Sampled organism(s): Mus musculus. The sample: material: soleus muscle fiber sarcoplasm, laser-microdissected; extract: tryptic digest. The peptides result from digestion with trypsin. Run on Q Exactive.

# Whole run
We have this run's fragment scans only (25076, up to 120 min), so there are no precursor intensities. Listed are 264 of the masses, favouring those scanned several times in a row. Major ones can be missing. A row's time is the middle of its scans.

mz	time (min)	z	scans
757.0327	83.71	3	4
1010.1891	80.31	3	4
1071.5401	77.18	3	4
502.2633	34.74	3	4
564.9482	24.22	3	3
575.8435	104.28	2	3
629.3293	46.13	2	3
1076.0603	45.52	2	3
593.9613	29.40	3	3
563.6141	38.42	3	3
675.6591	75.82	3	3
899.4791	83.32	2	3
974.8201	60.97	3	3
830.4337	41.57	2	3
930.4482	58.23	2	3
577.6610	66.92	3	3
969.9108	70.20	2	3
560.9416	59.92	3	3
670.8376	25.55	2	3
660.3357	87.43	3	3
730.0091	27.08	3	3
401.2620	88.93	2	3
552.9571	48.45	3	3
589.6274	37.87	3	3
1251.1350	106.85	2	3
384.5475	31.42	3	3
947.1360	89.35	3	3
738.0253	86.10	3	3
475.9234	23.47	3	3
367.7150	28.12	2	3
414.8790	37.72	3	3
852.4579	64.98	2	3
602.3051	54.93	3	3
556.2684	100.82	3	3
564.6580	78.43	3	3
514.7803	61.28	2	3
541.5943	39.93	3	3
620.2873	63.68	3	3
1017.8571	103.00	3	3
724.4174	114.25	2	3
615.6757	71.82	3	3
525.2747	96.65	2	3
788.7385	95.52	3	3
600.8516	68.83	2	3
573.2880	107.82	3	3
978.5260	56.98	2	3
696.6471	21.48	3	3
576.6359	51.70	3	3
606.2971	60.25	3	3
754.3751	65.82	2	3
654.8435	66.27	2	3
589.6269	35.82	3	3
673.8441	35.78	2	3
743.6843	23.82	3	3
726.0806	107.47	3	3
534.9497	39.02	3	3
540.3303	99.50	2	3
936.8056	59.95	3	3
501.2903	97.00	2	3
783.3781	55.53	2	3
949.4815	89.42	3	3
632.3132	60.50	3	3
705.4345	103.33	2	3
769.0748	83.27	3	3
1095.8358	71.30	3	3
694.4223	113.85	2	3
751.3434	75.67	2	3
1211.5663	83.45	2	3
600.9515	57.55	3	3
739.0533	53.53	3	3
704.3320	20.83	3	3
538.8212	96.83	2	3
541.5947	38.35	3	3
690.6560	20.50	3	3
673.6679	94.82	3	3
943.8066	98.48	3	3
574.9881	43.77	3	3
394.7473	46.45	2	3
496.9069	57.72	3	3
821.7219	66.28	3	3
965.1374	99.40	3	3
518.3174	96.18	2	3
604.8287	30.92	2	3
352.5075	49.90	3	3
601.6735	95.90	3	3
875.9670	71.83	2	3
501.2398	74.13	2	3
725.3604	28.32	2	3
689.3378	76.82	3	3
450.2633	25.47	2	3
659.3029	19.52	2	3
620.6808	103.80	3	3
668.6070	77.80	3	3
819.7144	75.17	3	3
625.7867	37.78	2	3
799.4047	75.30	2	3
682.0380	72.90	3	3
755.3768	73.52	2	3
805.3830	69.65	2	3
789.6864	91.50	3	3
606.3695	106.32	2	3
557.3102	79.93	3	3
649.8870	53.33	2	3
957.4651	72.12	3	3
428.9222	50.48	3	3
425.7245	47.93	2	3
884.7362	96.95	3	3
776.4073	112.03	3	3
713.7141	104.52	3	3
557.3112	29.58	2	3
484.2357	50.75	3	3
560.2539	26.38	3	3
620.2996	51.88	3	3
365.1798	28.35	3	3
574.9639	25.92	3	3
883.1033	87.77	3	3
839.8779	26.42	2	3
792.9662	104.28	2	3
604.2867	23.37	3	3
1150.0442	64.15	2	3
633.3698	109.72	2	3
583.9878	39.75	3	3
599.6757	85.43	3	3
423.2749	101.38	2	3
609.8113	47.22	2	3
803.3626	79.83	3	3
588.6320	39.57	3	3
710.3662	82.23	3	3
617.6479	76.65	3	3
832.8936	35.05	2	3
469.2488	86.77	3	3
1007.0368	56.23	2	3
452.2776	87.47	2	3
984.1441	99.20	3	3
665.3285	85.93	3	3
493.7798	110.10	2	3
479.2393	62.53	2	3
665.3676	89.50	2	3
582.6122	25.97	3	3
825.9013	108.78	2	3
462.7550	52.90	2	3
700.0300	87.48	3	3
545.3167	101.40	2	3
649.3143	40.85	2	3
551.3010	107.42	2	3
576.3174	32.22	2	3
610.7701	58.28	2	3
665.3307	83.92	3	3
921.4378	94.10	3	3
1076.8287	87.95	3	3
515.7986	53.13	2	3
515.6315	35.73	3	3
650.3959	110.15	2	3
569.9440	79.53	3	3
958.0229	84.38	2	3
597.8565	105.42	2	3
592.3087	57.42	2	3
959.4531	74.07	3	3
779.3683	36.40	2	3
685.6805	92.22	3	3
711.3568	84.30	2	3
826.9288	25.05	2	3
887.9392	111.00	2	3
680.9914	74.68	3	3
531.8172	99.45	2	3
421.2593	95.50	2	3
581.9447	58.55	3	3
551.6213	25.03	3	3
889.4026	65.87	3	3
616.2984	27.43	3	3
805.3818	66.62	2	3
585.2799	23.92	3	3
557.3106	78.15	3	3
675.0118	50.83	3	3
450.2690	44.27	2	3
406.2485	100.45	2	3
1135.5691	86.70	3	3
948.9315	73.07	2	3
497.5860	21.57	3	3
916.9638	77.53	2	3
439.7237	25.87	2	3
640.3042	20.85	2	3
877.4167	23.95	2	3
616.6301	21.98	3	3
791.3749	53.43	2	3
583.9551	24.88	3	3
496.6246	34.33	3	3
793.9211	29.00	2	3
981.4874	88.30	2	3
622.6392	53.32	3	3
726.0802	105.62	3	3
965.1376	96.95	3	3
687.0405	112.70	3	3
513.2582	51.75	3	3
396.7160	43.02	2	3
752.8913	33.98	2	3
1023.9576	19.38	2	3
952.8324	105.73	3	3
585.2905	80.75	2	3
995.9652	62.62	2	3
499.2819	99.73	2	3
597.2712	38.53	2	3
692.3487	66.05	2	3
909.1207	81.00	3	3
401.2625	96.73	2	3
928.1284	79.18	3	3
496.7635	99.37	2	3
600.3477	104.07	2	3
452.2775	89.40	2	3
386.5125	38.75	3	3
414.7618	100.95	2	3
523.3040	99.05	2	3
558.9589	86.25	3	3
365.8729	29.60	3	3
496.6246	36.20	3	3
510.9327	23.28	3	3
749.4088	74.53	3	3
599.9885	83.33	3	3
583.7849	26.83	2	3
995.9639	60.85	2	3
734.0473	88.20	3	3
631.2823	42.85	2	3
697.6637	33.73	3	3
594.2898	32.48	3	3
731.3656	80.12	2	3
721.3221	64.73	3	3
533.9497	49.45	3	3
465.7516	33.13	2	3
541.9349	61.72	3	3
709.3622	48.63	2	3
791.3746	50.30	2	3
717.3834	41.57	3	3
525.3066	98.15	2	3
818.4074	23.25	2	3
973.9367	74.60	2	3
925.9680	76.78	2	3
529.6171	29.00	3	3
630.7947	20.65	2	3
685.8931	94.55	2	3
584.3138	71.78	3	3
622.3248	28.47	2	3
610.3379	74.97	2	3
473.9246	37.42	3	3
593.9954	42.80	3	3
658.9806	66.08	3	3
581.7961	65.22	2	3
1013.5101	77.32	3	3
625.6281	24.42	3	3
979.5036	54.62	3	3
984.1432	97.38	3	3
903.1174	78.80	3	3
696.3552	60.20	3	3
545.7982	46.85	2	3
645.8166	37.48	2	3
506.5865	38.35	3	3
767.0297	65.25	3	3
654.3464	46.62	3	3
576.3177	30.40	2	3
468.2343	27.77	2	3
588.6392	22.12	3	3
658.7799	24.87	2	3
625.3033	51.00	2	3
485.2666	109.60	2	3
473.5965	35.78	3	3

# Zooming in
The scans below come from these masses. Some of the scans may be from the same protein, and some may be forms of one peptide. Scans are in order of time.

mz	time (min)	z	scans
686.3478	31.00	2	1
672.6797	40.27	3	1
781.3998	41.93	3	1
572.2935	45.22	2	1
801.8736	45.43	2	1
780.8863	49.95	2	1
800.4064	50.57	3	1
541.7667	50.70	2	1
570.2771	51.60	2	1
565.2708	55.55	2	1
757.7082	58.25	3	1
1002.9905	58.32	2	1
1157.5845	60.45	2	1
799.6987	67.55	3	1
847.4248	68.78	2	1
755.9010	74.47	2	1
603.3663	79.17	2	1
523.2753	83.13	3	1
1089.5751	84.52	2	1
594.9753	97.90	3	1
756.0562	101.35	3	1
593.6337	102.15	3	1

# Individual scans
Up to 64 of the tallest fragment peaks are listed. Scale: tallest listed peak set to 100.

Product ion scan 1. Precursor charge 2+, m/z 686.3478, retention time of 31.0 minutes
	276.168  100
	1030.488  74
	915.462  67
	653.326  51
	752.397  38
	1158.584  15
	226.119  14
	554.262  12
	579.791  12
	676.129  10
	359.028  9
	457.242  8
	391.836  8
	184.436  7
Proposed peptides:
#1 VNKDYVVYDTR (high)
Fragment ions:
276.168 y2
1030.488 y8
915.462 y7
653.326 y5
752.397 y6
1158.584 y9
554.262 y4
579.791 y9^2
457.242 b4

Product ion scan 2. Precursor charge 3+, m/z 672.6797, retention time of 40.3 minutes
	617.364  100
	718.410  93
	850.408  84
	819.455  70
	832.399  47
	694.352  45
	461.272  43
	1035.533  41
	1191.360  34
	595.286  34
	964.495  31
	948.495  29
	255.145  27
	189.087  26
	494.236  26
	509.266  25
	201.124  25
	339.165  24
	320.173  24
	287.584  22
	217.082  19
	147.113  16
Proposed peptides:
#1 SIHEQVSSISETTK(fo)SVQK (fairly high)
Fragment ions:
617.364 y5
718.410 y6
850.408 b8-H2O
819.455 y7
694.352 b6
461.272 y4
1035.533 y9
595.286 b5
948.495 y8
189.087 internal SE-CO
494.236 internal HEQV
509.266 y9-H2O^2
201.124 b2
339.165 b6-NH3^2
320.173 b3-H2O
217.082 internal SE
147.113 y1

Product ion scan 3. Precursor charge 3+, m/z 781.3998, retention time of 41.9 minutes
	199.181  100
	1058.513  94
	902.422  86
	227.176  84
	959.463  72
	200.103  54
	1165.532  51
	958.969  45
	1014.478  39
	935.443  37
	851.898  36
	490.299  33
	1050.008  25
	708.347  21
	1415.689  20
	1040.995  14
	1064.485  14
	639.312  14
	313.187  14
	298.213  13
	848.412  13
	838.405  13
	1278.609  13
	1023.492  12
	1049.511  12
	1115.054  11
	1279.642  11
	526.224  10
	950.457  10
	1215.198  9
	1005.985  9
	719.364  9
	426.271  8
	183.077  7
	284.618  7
Proposed peptides:
#1 ILAQITGTEHLTESENDNTKK (high)
Fragment ions:
199.181 a2
1058.513 y19^2
902.422 y16^2
227.176 b2
959.463 y17^2 M+1
200.103 internal AQ
1165.532 y10
958.969 y17^2
1014.478 y18-NH3^2
935.443 y8
851.898 y15^2
490.299 y4
1050.008 y19-NH3^2
708.347 y12^2
1415.689 y12
1064.485 y9
313.187 internal LAQ
298.213 b3
848.412 y7
1278.609 y11
1049.511 y19-H2O^2
1115.054 y20^2
950.457 y17-NH3^2
719.364 y6
426.271 b4

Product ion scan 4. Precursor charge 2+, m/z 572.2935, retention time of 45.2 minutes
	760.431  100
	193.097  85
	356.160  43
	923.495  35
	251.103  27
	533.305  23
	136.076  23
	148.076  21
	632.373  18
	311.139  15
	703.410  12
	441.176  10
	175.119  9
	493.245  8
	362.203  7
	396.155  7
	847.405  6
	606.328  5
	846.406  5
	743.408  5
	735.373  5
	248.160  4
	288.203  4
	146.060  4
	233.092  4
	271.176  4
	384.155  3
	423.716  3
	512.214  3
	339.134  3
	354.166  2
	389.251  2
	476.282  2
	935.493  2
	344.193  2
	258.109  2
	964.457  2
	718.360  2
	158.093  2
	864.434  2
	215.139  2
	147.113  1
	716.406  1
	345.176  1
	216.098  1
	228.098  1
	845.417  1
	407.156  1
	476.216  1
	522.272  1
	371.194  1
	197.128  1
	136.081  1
Proposed peptides:
#1 (cam)-YYGAVGSTLR (fairly high)
Fragment ions:
760.431 y8
193.097 a1
356.160 a2
923.495 y9
533.305 y5
136.076 immonium Y
632.373 y6
703.410 y7
441.176 b3
175.119 y1
743.408 y8-NH3
288.203 y2
271.176 y2-NH3
384.155 b2
512.214 b4
389.251 y3
476.282 y4
158.093 y1-NH3
215.139 internal TL
345.176 internal VGST
197.128 internal TL-H2O

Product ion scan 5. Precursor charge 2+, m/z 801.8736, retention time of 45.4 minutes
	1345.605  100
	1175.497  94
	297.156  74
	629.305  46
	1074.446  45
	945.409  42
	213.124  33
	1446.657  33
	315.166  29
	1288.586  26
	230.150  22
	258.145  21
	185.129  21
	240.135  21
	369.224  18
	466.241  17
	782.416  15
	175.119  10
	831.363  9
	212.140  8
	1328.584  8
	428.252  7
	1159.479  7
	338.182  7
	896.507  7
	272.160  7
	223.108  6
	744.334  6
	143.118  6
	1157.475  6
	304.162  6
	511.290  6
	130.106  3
Proposed peptides:
#1 (cam)-VTGLTENSDYQYR (fairly high)
Fragment ions:
1345.605 y11
1175.497 y9
297.156 b3-H2O
629.305 y4
1074.446 y8
945.409 y7
1446.657 y12
315.166 b3
1288.586 y10
230.150 a2
258.145 b2
240.135 b2-H2O
466.241 y3
175.119 y1
831.363 y6
1328.584 y11-NH3
428.252 b4
338.182 y2
272.160 internal TGL
744.334 y5
1157.475 y9-H2O
511.290 b5-H2O

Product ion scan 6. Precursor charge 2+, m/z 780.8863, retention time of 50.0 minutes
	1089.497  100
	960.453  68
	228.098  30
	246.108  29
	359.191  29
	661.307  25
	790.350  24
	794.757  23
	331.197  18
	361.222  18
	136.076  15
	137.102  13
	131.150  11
Proposed peptides:
#1 STGLIEGLEYEH(cam)R (low)
#2 STGLIEGLEYE(cam)HR (very low)
The doubt is over which residue is modified.
Fragment ions (top candidate):
1089.497 y8
960.453 y7
228.098 b3-H2O
246.108 b3
359.191 b4
661.307 y4
790.350 y5
331.197 a4
136.076 immonium Y

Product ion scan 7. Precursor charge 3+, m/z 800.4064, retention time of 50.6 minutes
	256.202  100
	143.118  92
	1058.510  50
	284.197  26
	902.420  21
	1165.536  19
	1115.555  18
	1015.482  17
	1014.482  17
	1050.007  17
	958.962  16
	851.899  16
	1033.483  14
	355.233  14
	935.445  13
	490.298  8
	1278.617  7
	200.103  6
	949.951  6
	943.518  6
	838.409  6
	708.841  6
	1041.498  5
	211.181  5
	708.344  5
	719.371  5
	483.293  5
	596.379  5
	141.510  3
Compared with scan 3, the neutral mass is about 57.02 Da heavier. Recurring here: scan 3's y8, y10, y11, y12^2, y15^2, y16^2, y17^2 and y19^2. Shifted by that mass: that scan's b2 to 284.197, b3 to 355.233, b4 to 483.293.
Proposed peptides:
#1 (cam)-ILAQITGTEHLTESENDNTKK (medium)
Fragment ions:
256.202 a2
143.118 a1
1058.510 y19^2
284.197 b2
902.420 y16^2
1165.536 y10
1014.482 y18-NH3^2
1050.007 y19-NH3^2
958.962 y17^2
851.899 y15^2
355.233 b3
935.445 y8
490.298 y4
1278.617 y11
200.103 internal AQ
949.951 y17-H2O^2
708.841 y12^2 M+1
708.344 y12^2
719.371 y6
483.293 b4
596.379 b5

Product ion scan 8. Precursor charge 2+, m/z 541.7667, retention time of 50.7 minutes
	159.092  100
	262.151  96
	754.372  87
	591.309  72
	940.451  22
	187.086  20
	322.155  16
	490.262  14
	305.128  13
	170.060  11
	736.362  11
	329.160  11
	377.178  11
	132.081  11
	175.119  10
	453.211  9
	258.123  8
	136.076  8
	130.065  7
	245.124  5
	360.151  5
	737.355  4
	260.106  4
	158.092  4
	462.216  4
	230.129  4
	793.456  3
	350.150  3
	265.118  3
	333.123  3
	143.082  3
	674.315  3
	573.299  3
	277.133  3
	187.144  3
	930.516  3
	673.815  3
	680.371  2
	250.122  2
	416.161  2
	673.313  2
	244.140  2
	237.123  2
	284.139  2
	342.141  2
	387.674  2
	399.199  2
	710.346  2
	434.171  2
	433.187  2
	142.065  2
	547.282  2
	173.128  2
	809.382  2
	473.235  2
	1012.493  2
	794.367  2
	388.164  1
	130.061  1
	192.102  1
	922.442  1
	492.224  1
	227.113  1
Proposed peptides:
#1 AAWYTIDSR (high)
Fragment ions:
159.092 immonium W
262.151 y2
754.372 y6
591.309 y5
940.451 y7
322.155 internal WY-CO
490.262 y4
736.362 y6-H2O
329.160 b3
377.178 y3
175.119 y1
258.123 internal AW
136.076 immonium Y
245.124 y2-NH3
360.151 y3-NH3
158.092 y1-NH3
462.216 y7-NH3^2
230.129 internal AW-CO
350.150 internal WY
265.118 internal YT
143.082 b2
573.299 y5-H2O
244.140 y2-H2O
237.123 y4-NH3^2
473.235 y4-NH3
922.442 y7-H2O
492.224 b4

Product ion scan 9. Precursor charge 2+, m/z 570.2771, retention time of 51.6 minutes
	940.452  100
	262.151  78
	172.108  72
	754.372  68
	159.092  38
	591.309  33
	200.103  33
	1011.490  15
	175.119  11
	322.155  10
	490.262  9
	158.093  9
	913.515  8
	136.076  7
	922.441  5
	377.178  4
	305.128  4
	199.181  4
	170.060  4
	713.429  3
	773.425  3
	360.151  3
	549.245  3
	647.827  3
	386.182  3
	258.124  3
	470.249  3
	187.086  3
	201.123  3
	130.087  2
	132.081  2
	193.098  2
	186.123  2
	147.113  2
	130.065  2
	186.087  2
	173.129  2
Against scan 8, the neutral mass is about 57.02 Da heavier. The peaks in common include that scan's y1, y2, y3, y4, y5, y6 and y7. Moved by the same mass: that scan's b2 to 200.103, b3 to 386.182, b4 to 549.245.
Proposed peptides:
#1 (cam)-AAWYTIDSR (fairly high)
Fragment ions:
940.452 y7
262.151 y2
172.108 a2
754.372 y6
159.092 immonium W
591.309 y5
200.103 b2
1011.490 y8
175.119 y1
490.262 y4
158.093 y1-NH3
136.076 immonium Y
922.441 y7-H2O
377.178 y3
360.151 y3-NH3
549.245 b4
386.182 b3
258.124 internal AW

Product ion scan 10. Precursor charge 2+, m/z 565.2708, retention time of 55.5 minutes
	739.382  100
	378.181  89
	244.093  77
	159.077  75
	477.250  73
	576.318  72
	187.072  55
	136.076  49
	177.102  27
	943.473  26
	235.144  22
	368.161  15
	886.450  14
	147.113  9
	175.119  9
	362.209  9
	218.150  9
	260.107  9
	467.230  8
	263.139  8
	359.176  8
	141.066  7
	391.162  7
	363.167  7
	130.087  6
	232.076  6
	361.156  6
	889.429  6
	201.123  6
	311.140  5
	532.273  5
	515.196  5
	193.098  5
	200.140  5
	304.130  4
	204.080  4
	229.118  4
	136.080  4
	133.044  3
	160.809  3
Proposed peptides:
#1 DAGFYVVC(cam)AK (high)
Fragment ions:
739.382 y6
378.181 y3
244.093 b3
159.077 a2
477.250 y4
576.318 y5
187.072 b2
136.076 immonium Y
943.473 y8
235.144 internal YV-CO
368.161 internal GFY
886.450 y7
147.113 y1
362.209 internal YVV
218.150 y2
260.107 internal VC(cam)
467.230 internal GFYV
263.139 internal YV
359.176 internal VVC(cam)
391.162 b4
363.167 a4
130.087 y1-NH3
232.076 internal C(cam)A
361.156 y3-NH3
201.123 y2-NH3
311.140 internal FY
200.140 y2-H2O
204.080 internal C(cam)A-CO
133.044 immonium C(cam)

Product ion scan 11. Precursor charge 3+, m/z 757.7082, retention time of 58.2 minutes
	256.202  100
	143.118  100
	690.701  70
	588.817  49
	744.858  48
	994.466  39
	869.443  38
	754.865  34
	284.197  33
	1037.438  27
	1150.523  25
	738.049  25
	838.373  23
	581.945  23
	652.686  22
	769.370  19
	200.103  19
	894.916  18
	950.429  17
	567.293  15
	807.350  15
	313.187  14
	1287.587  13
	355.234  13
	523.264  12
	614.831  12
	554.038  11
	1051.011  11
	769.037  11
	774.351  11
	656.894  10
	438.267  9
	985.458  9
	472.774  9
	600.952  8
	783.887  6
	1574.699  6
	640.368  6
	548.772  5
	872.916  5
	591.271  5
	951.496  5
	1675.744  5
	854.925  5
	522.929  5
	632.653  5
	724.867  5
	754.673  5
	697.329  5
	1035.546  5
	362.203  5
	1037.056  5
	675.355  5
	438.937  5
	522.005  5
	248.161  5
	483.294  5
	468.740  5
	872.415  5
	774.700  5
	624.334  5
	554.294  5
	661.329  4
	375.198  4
Proposed peptides:
#1 (cam)-ILAQITGTEHLTESENDNTK (medium)
Fragment ions:
256.202 a2
143.118 a1
994.466 y18^2
284.197 b2
1037.438 y9
1150.523 y10
838.373 y15^2
200.103 internal AQ
894.916 y16^2
950.429 y17-NH3^2
807.350 y7
313.187 internal LAQ
1287.587 y11
355.234 b3
1051.011 y19^2
985.458 y18-H2O^2
1574.699 y14
591.271 y5
1675.744 y15
362.203 y3
248.161 y2
483.294 b4

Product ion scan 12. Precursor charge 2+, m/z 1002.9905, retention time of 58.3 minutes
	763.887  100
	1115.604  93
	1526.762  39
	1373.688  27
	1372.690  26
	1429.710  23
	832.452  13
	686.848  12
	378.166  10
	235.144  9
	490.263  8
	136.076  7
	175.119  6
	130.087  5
Proposed peptides:
#1 VYDTPGPC(cam)PSVSVK(fo)EVSR (low)
Fragment ions:
763.887 y14^2
1115.604 y10
1526.762 y14
1373.688 y12 M+1
1372.690 y12
1429.710 y13
832.452 y7
686.848 y12^2
378.166 b3
235.144 a2
490.263 y4
136.076 immonium Y
175.119 y1

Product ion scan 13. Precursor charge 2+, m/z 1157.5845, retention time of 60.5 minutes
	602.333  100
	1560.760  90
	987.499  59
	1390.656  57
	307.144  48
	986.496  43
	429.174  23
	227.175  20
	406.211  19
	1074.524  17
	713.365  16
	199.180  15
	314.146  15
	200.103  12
Proposed peptides:
#1 IIAQNDVGLSETSPASEPVVC(cam)K (fairly high)
Fragment ions:
602.333 y5
1560.760 y15
1390.656 y13
307.144 y2
986.496 y9
429.174 internal AQND
227.175 b2
406.211 y3
713.365 y6-H2O
199.180 a2
314.146 internal AQN
200.103 internal AQ

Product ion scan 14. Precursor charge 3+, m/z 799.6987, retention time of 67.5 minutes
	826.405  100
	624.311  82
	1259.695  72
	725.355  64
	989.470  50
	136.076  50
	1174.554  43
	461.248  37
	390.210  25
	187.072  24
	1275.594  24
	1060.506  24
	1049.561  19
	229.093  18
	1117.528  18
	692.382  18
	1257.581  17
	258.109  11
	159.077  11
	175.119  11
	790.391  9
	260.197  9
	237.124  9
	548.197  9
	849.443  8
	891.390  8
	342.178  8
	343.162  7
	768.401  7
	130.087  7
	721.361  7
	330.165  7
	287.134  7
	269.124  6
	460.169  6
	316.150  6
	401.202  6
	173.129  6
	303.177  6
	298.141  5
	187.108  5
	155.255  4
Proposed peptides:
#1 GEASDYATLDVTGGAYTTYASQR (high)
Fragment ions:
826.405 y7
624.311 y5
725.355 y6
989.470 y8
136.076 immonium Y
1174.554 y11
461.248 y4
390.210 y3
187.072 b2
1275.594 y12
1060.506 y9
1117.528 y10
1257.581 y12-H2O
258.109 b3
159.077 a2
175.119 y1
330.165 internal TLD
287.134 internal ASQ
269.124 internal ASQ-H2O
460.169 b5
316.150 internal DVT
401.202 internal ATLD
303.177 y2
298.141 internal DVT-H2O

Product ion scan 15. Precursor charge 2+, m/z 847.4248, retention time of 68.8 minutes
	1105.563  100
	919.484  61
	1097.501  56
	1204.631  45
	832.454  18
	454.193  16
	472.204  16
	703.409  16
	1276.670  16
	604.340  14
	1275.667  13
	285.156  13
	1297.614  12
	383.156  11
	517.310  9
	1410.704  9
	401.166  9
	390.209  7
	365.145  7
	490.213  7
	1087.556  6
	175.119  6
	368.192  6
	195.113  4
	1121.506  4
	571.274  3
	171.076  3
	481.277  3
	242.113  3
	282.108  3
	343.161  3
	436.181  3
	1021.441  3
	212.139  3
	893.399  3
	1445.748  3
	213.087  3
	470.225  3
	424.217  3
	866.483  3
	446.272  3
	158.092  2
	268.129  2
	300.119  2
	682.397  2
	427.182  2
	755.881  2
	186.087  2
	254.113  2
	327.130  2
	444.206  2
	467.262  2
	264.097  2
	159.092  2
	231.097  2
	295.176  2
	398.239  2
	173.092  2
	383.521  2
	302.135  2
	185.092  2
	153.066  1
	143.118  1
Proposed peptides:
#1 ETSTAVWSEVSATVAR (high)
Fragment ions:
1105.563 y10
919.484 y9
1204.631 y11
832.454 y8
472.204 b5-H2O
703.409 y7
1276.670 y12 M+1
604.340 y6
1275.667 y12
517.310 y5
401.166 b4-H2O
490.213 b5
1087.556 y10-H2O
175.119 y1
571.274 b6-H2O
1445.748 y14-H2O
213.087 b2-H2O
446.272 y4
158.092 y1-NH3
300.119 b3-H2O
159.092 immonium W
231.097 b2
173.092 internal TA

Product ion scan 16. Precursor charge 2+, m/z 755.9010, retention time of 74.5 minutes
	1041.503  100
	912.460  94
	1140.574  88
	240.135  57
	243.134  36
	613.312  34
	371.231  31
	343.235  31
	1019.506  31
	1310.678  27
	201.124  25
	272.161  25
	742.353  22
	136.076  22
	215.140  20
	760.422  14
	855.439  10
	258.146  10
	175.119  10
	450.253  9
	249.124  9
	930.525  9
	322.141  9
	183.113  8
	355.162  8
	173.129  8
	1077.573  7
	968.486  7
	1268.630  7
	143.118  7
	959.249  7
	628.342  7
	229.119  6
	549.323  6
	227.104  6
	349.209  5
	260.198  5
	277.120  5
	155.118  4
Proposed peptides:
#1 VTGLVEGLEYQFR (high)
Fragment ions:
1041.503 y8
912.460 y7
1140.574 y9
240.135 b3-H2O
243.134 internal LE
613.312 y4
371.231 b4
343.235 a4
1310.678 y11
201.124 b2
272.161 internal TGL
742.353 y5
136.076 immonium Y
215.140 internal LE-CO
855.439 y6
258.146 b3
175.119 y1
183.113 b2-H2O
173.129 a2
229.119 internal VE

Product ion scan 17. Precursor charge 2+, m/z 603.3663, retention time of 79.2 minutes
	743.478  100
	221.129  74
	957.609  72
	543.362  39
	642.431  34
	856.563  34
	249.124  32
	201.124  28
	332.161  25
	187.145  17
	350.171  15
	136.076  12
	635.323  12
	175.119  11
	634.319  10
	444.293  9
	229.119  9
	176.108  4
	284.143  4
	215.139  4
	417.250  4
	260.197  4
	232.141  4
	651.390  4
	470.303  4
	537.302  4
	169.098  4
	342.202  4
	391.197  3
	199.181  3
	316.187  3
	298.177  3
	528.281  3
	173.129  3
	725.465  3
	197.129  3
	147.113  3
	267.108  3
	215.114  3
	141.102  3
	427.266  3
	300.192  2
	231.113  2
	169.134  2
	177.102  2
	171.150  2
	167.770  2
Proposed peptides:
#1 TFTITVVVIGR (high)
Fragment ions:
743.478 y7
221.129 a2
957.609 y9
543.362 y5
642.431 y6
856.563 y8
249.124 b2
201.124 internal TV
332.161 b3-H2O
187.145 internal TI-CO
350.171 b3
175.119 y1
444.293 y4
215.139 internal TI
232.141 y2
470.303 y9-H2O^2
316.187 internal TIT
298.177 internal TIT-H2O
173.129 internal TV-CO
725.465 y7-H2O
197.129 internal TI-H2O
215.114 y2-NH3
427.266 y4-NH3
300.192 internal TVV
231.113 b2-H2O

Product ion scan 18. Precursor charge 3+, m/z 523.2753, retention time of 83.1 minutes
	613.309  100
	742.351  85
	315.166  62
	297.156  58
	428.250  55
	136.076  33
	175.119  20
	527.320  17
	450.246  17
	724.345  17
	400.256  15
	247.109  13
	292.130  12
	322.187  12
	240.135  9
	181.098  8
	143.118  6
Compared with scan 16, the neutral mass is about 57.02 Da heavier. The peaks in common include scan 16's y1, y4 and y5. Moved by the same mass: that scan's b3 to 315.166, b4 to 428.250.
Proposed peptides:
#1 (cam)-VTGLVEGLEYQFR (medium)
Fragment ions:
613.309 y4
742.351 y5
315.166 b3
297.156 b3-H2O
428.250 b4
136.076 immonium Y
175.119 y1
527.320 b5
450.246 y3
724.345 y5-H2O
400.256 a4
292.130 internal YQ
322.187 y2
240.135 b2-H2O

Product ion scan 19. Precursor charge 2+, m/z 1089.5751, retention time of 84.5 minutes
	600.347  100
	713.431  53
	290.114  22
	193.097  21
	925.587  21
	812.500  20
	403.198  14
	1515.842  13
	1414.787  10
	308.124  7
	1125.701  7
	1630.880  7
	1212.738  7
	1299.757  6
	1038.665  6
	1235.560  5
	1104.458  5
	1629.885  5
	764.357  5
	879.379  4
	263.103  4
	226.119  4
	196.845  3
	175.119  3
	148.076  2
Proposed peptides:
#1 (cam)-YSIQNTDSSSLLVIPQVTR (medium)
Fragment ions:
600.347 y5
713.431 y6
290.114 b2-H2O
193.097 a1
925.587 y8
812.500 y7
403.198 b3-H2O
1515.842 y14
1414.787 y13
308.124 b2
1125.701 y10
1630.880 y15 M+1
1212.738 y11
1299.757 y12
1038.665 y9
1235.560 b11-H2O
1629.885 y15
764.357 b6
879.379 b7
226.119 internal PQ
175.119 y1

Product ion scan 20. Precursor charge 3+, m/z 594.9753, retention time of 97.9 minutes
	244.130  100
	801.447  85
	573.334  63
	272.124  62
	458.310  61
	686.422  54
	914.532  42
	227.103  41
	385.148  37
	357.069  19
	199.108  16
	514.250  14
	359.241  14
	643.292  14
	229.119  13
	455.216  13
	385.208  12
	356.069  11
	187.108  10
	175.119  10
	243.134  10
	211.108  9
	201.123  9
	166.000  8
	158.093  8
Proposed peptides:
#1 (cam)-DVLEEPEIDLDVALR (medium)
Fragment ions:
244.130 a2
801.447 y7
573.334 y5
272.124 b2
458.310 y4
686.422 y6
914.532 y8
227.103 internal EP
199.108 internal EP-CO
514.250 b4
359.241 y3
643.292 b5
229.119 internal ID
455.216 internal PEID
385.208 b3
175.119 y1
243.134 internal LE
201.123 internal ID-CO
158.093 y1-NH3

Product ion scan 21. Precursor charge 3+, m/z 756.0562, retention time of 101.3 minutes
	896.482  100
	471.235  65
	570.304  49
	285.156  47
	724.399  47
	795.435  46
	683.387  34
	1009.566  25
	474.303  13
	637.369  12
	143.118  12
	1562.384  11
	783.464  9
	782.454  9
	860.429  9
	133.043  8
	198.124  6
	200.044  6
Proposed peptides:
#1 (cam)-LNWVIVEGEC(cam)LTASYVVTR (medium)
Fragment ions:
896.482 y8
471.235 b3
570.304 b4
285.156 b2
724.399 y6
795.435 y7
683.387 b5
1009.566 y9
474.303 y4
637.369 y5
143.118 a1
783.464 b6 M+1
782.454 b6
133.043 immonium C(cam)

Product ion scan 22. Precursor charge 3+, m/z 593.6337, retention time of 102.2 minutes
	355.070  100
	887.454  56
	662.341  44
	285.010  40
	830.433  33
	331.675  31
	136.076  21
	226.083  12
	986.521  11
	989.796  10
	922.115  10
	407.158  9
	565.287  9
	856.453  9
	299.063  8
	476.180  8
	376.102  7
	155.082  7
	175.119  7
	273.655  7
Proposed peptides:
#1 (ac)-SNYSVSLVGPAPWGFR (fairly high)
Fragment ions:
887.454 y8
662.341 y5
830.433 y7
331.675 y5^2
136.076 immonium Y
226.083 b2-H2O
986.521 y9
407.158 b3
565.287 y4
476.180 b4-H2O
155.082 internal GP
175.119 y1

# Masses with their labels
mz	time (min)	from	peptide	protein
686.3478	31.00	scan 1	VNKDYVVYDTR	Ttn
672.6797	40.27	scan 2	SIHEQVSSISETTK(fo)SVQK	Ttn
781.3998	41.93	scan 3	ILAQITGTEHLTESENDNTKK	Pdlim5
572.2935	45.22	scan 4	(cam)-YYGAVGSTLR	Ttn
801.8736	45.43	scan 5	(cam)-VTGLTENSDYQYR	Ttn
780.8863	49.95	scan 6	STGLIEGLEYEH(cam)R (uncertain)	Ttn, if the peptide is right
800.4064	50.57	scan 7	(cam)-ILAQITGTEHLTESENDNTKK (uncertain)	Pdlim5, if the peptide is right
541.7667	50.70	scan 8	AAWYTIDSR	Ttn
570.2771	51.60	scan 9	(cam)-AAWYTIDSR	Ttn
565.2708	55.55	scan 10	DAGFYVVC(cam)AK	Ttn
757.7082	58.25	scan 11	(cam)-ILAQITGTEHLTESENDNTK (uncertain)	Pdlim5, if the peptide is right
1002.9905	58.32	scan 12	VYDTPGPC(cam)PSVSVK(fo)EVSR (only a guess)	Ttn, if the peptide is right
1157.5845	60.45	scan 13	IIAQNDVGLSETSPASEPVVC(cam)K	Ttn
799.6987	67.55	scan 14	GEASDYATLDVTGGAYTTYASQR	Ttn
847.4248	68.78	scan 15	ETSTAVWSEVSATVAR	Ttn
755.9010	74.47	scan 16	VTGLVEGLEYQFR	Ttn
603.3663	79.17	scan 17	TFTITVVVIGR	Ttn
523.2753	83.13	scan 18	(cam)-VTGLVEGLEYQFR (uncertain)	Ttn, if the peptide is right
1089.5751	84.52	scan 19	(cam)-YSIQNTDSSSLLVIPQVTR (uncertain)	Ttn, if the peptide is right
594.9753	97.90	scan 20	(cam)-DVLEEPEIDLDVALR (uncertain)	Ttn, if the peptide is right
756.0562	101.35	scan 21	(cam)-LNWVIVEGEC(cam)LTASYVVTR (uncertain)	Ttn, if the peptide is right
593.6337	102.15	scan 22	(ac)-SNYSVSLVGPAPWGFR	Pdlim5

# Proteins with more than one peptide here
- Scans 1, 2, 4, 5, 8, 9, 10, 13, 14, 15, 16 and 17: 11 peptides of Titin (Ttn, A2ASS6). These scans cover residues 28400-28415, 28916-28928, 30519-30529, 30691-30703, 31078-31088, 32062-32070, 32193-32214, 32427-32436, 32884-32893, 34242-34264 and 34602-34619 of its 35213 residues. Scans 6, 12, 18, 19, 20 and 21 may belong here too.
- Scans 3 and 22: 2 peptides of PDZ and LIM domain protein 5 (Pdlim5, Q8CI51). These scans cover residues 2-17 and 285-305 of its 591 residues. Scans 7 and 11 may belong here too.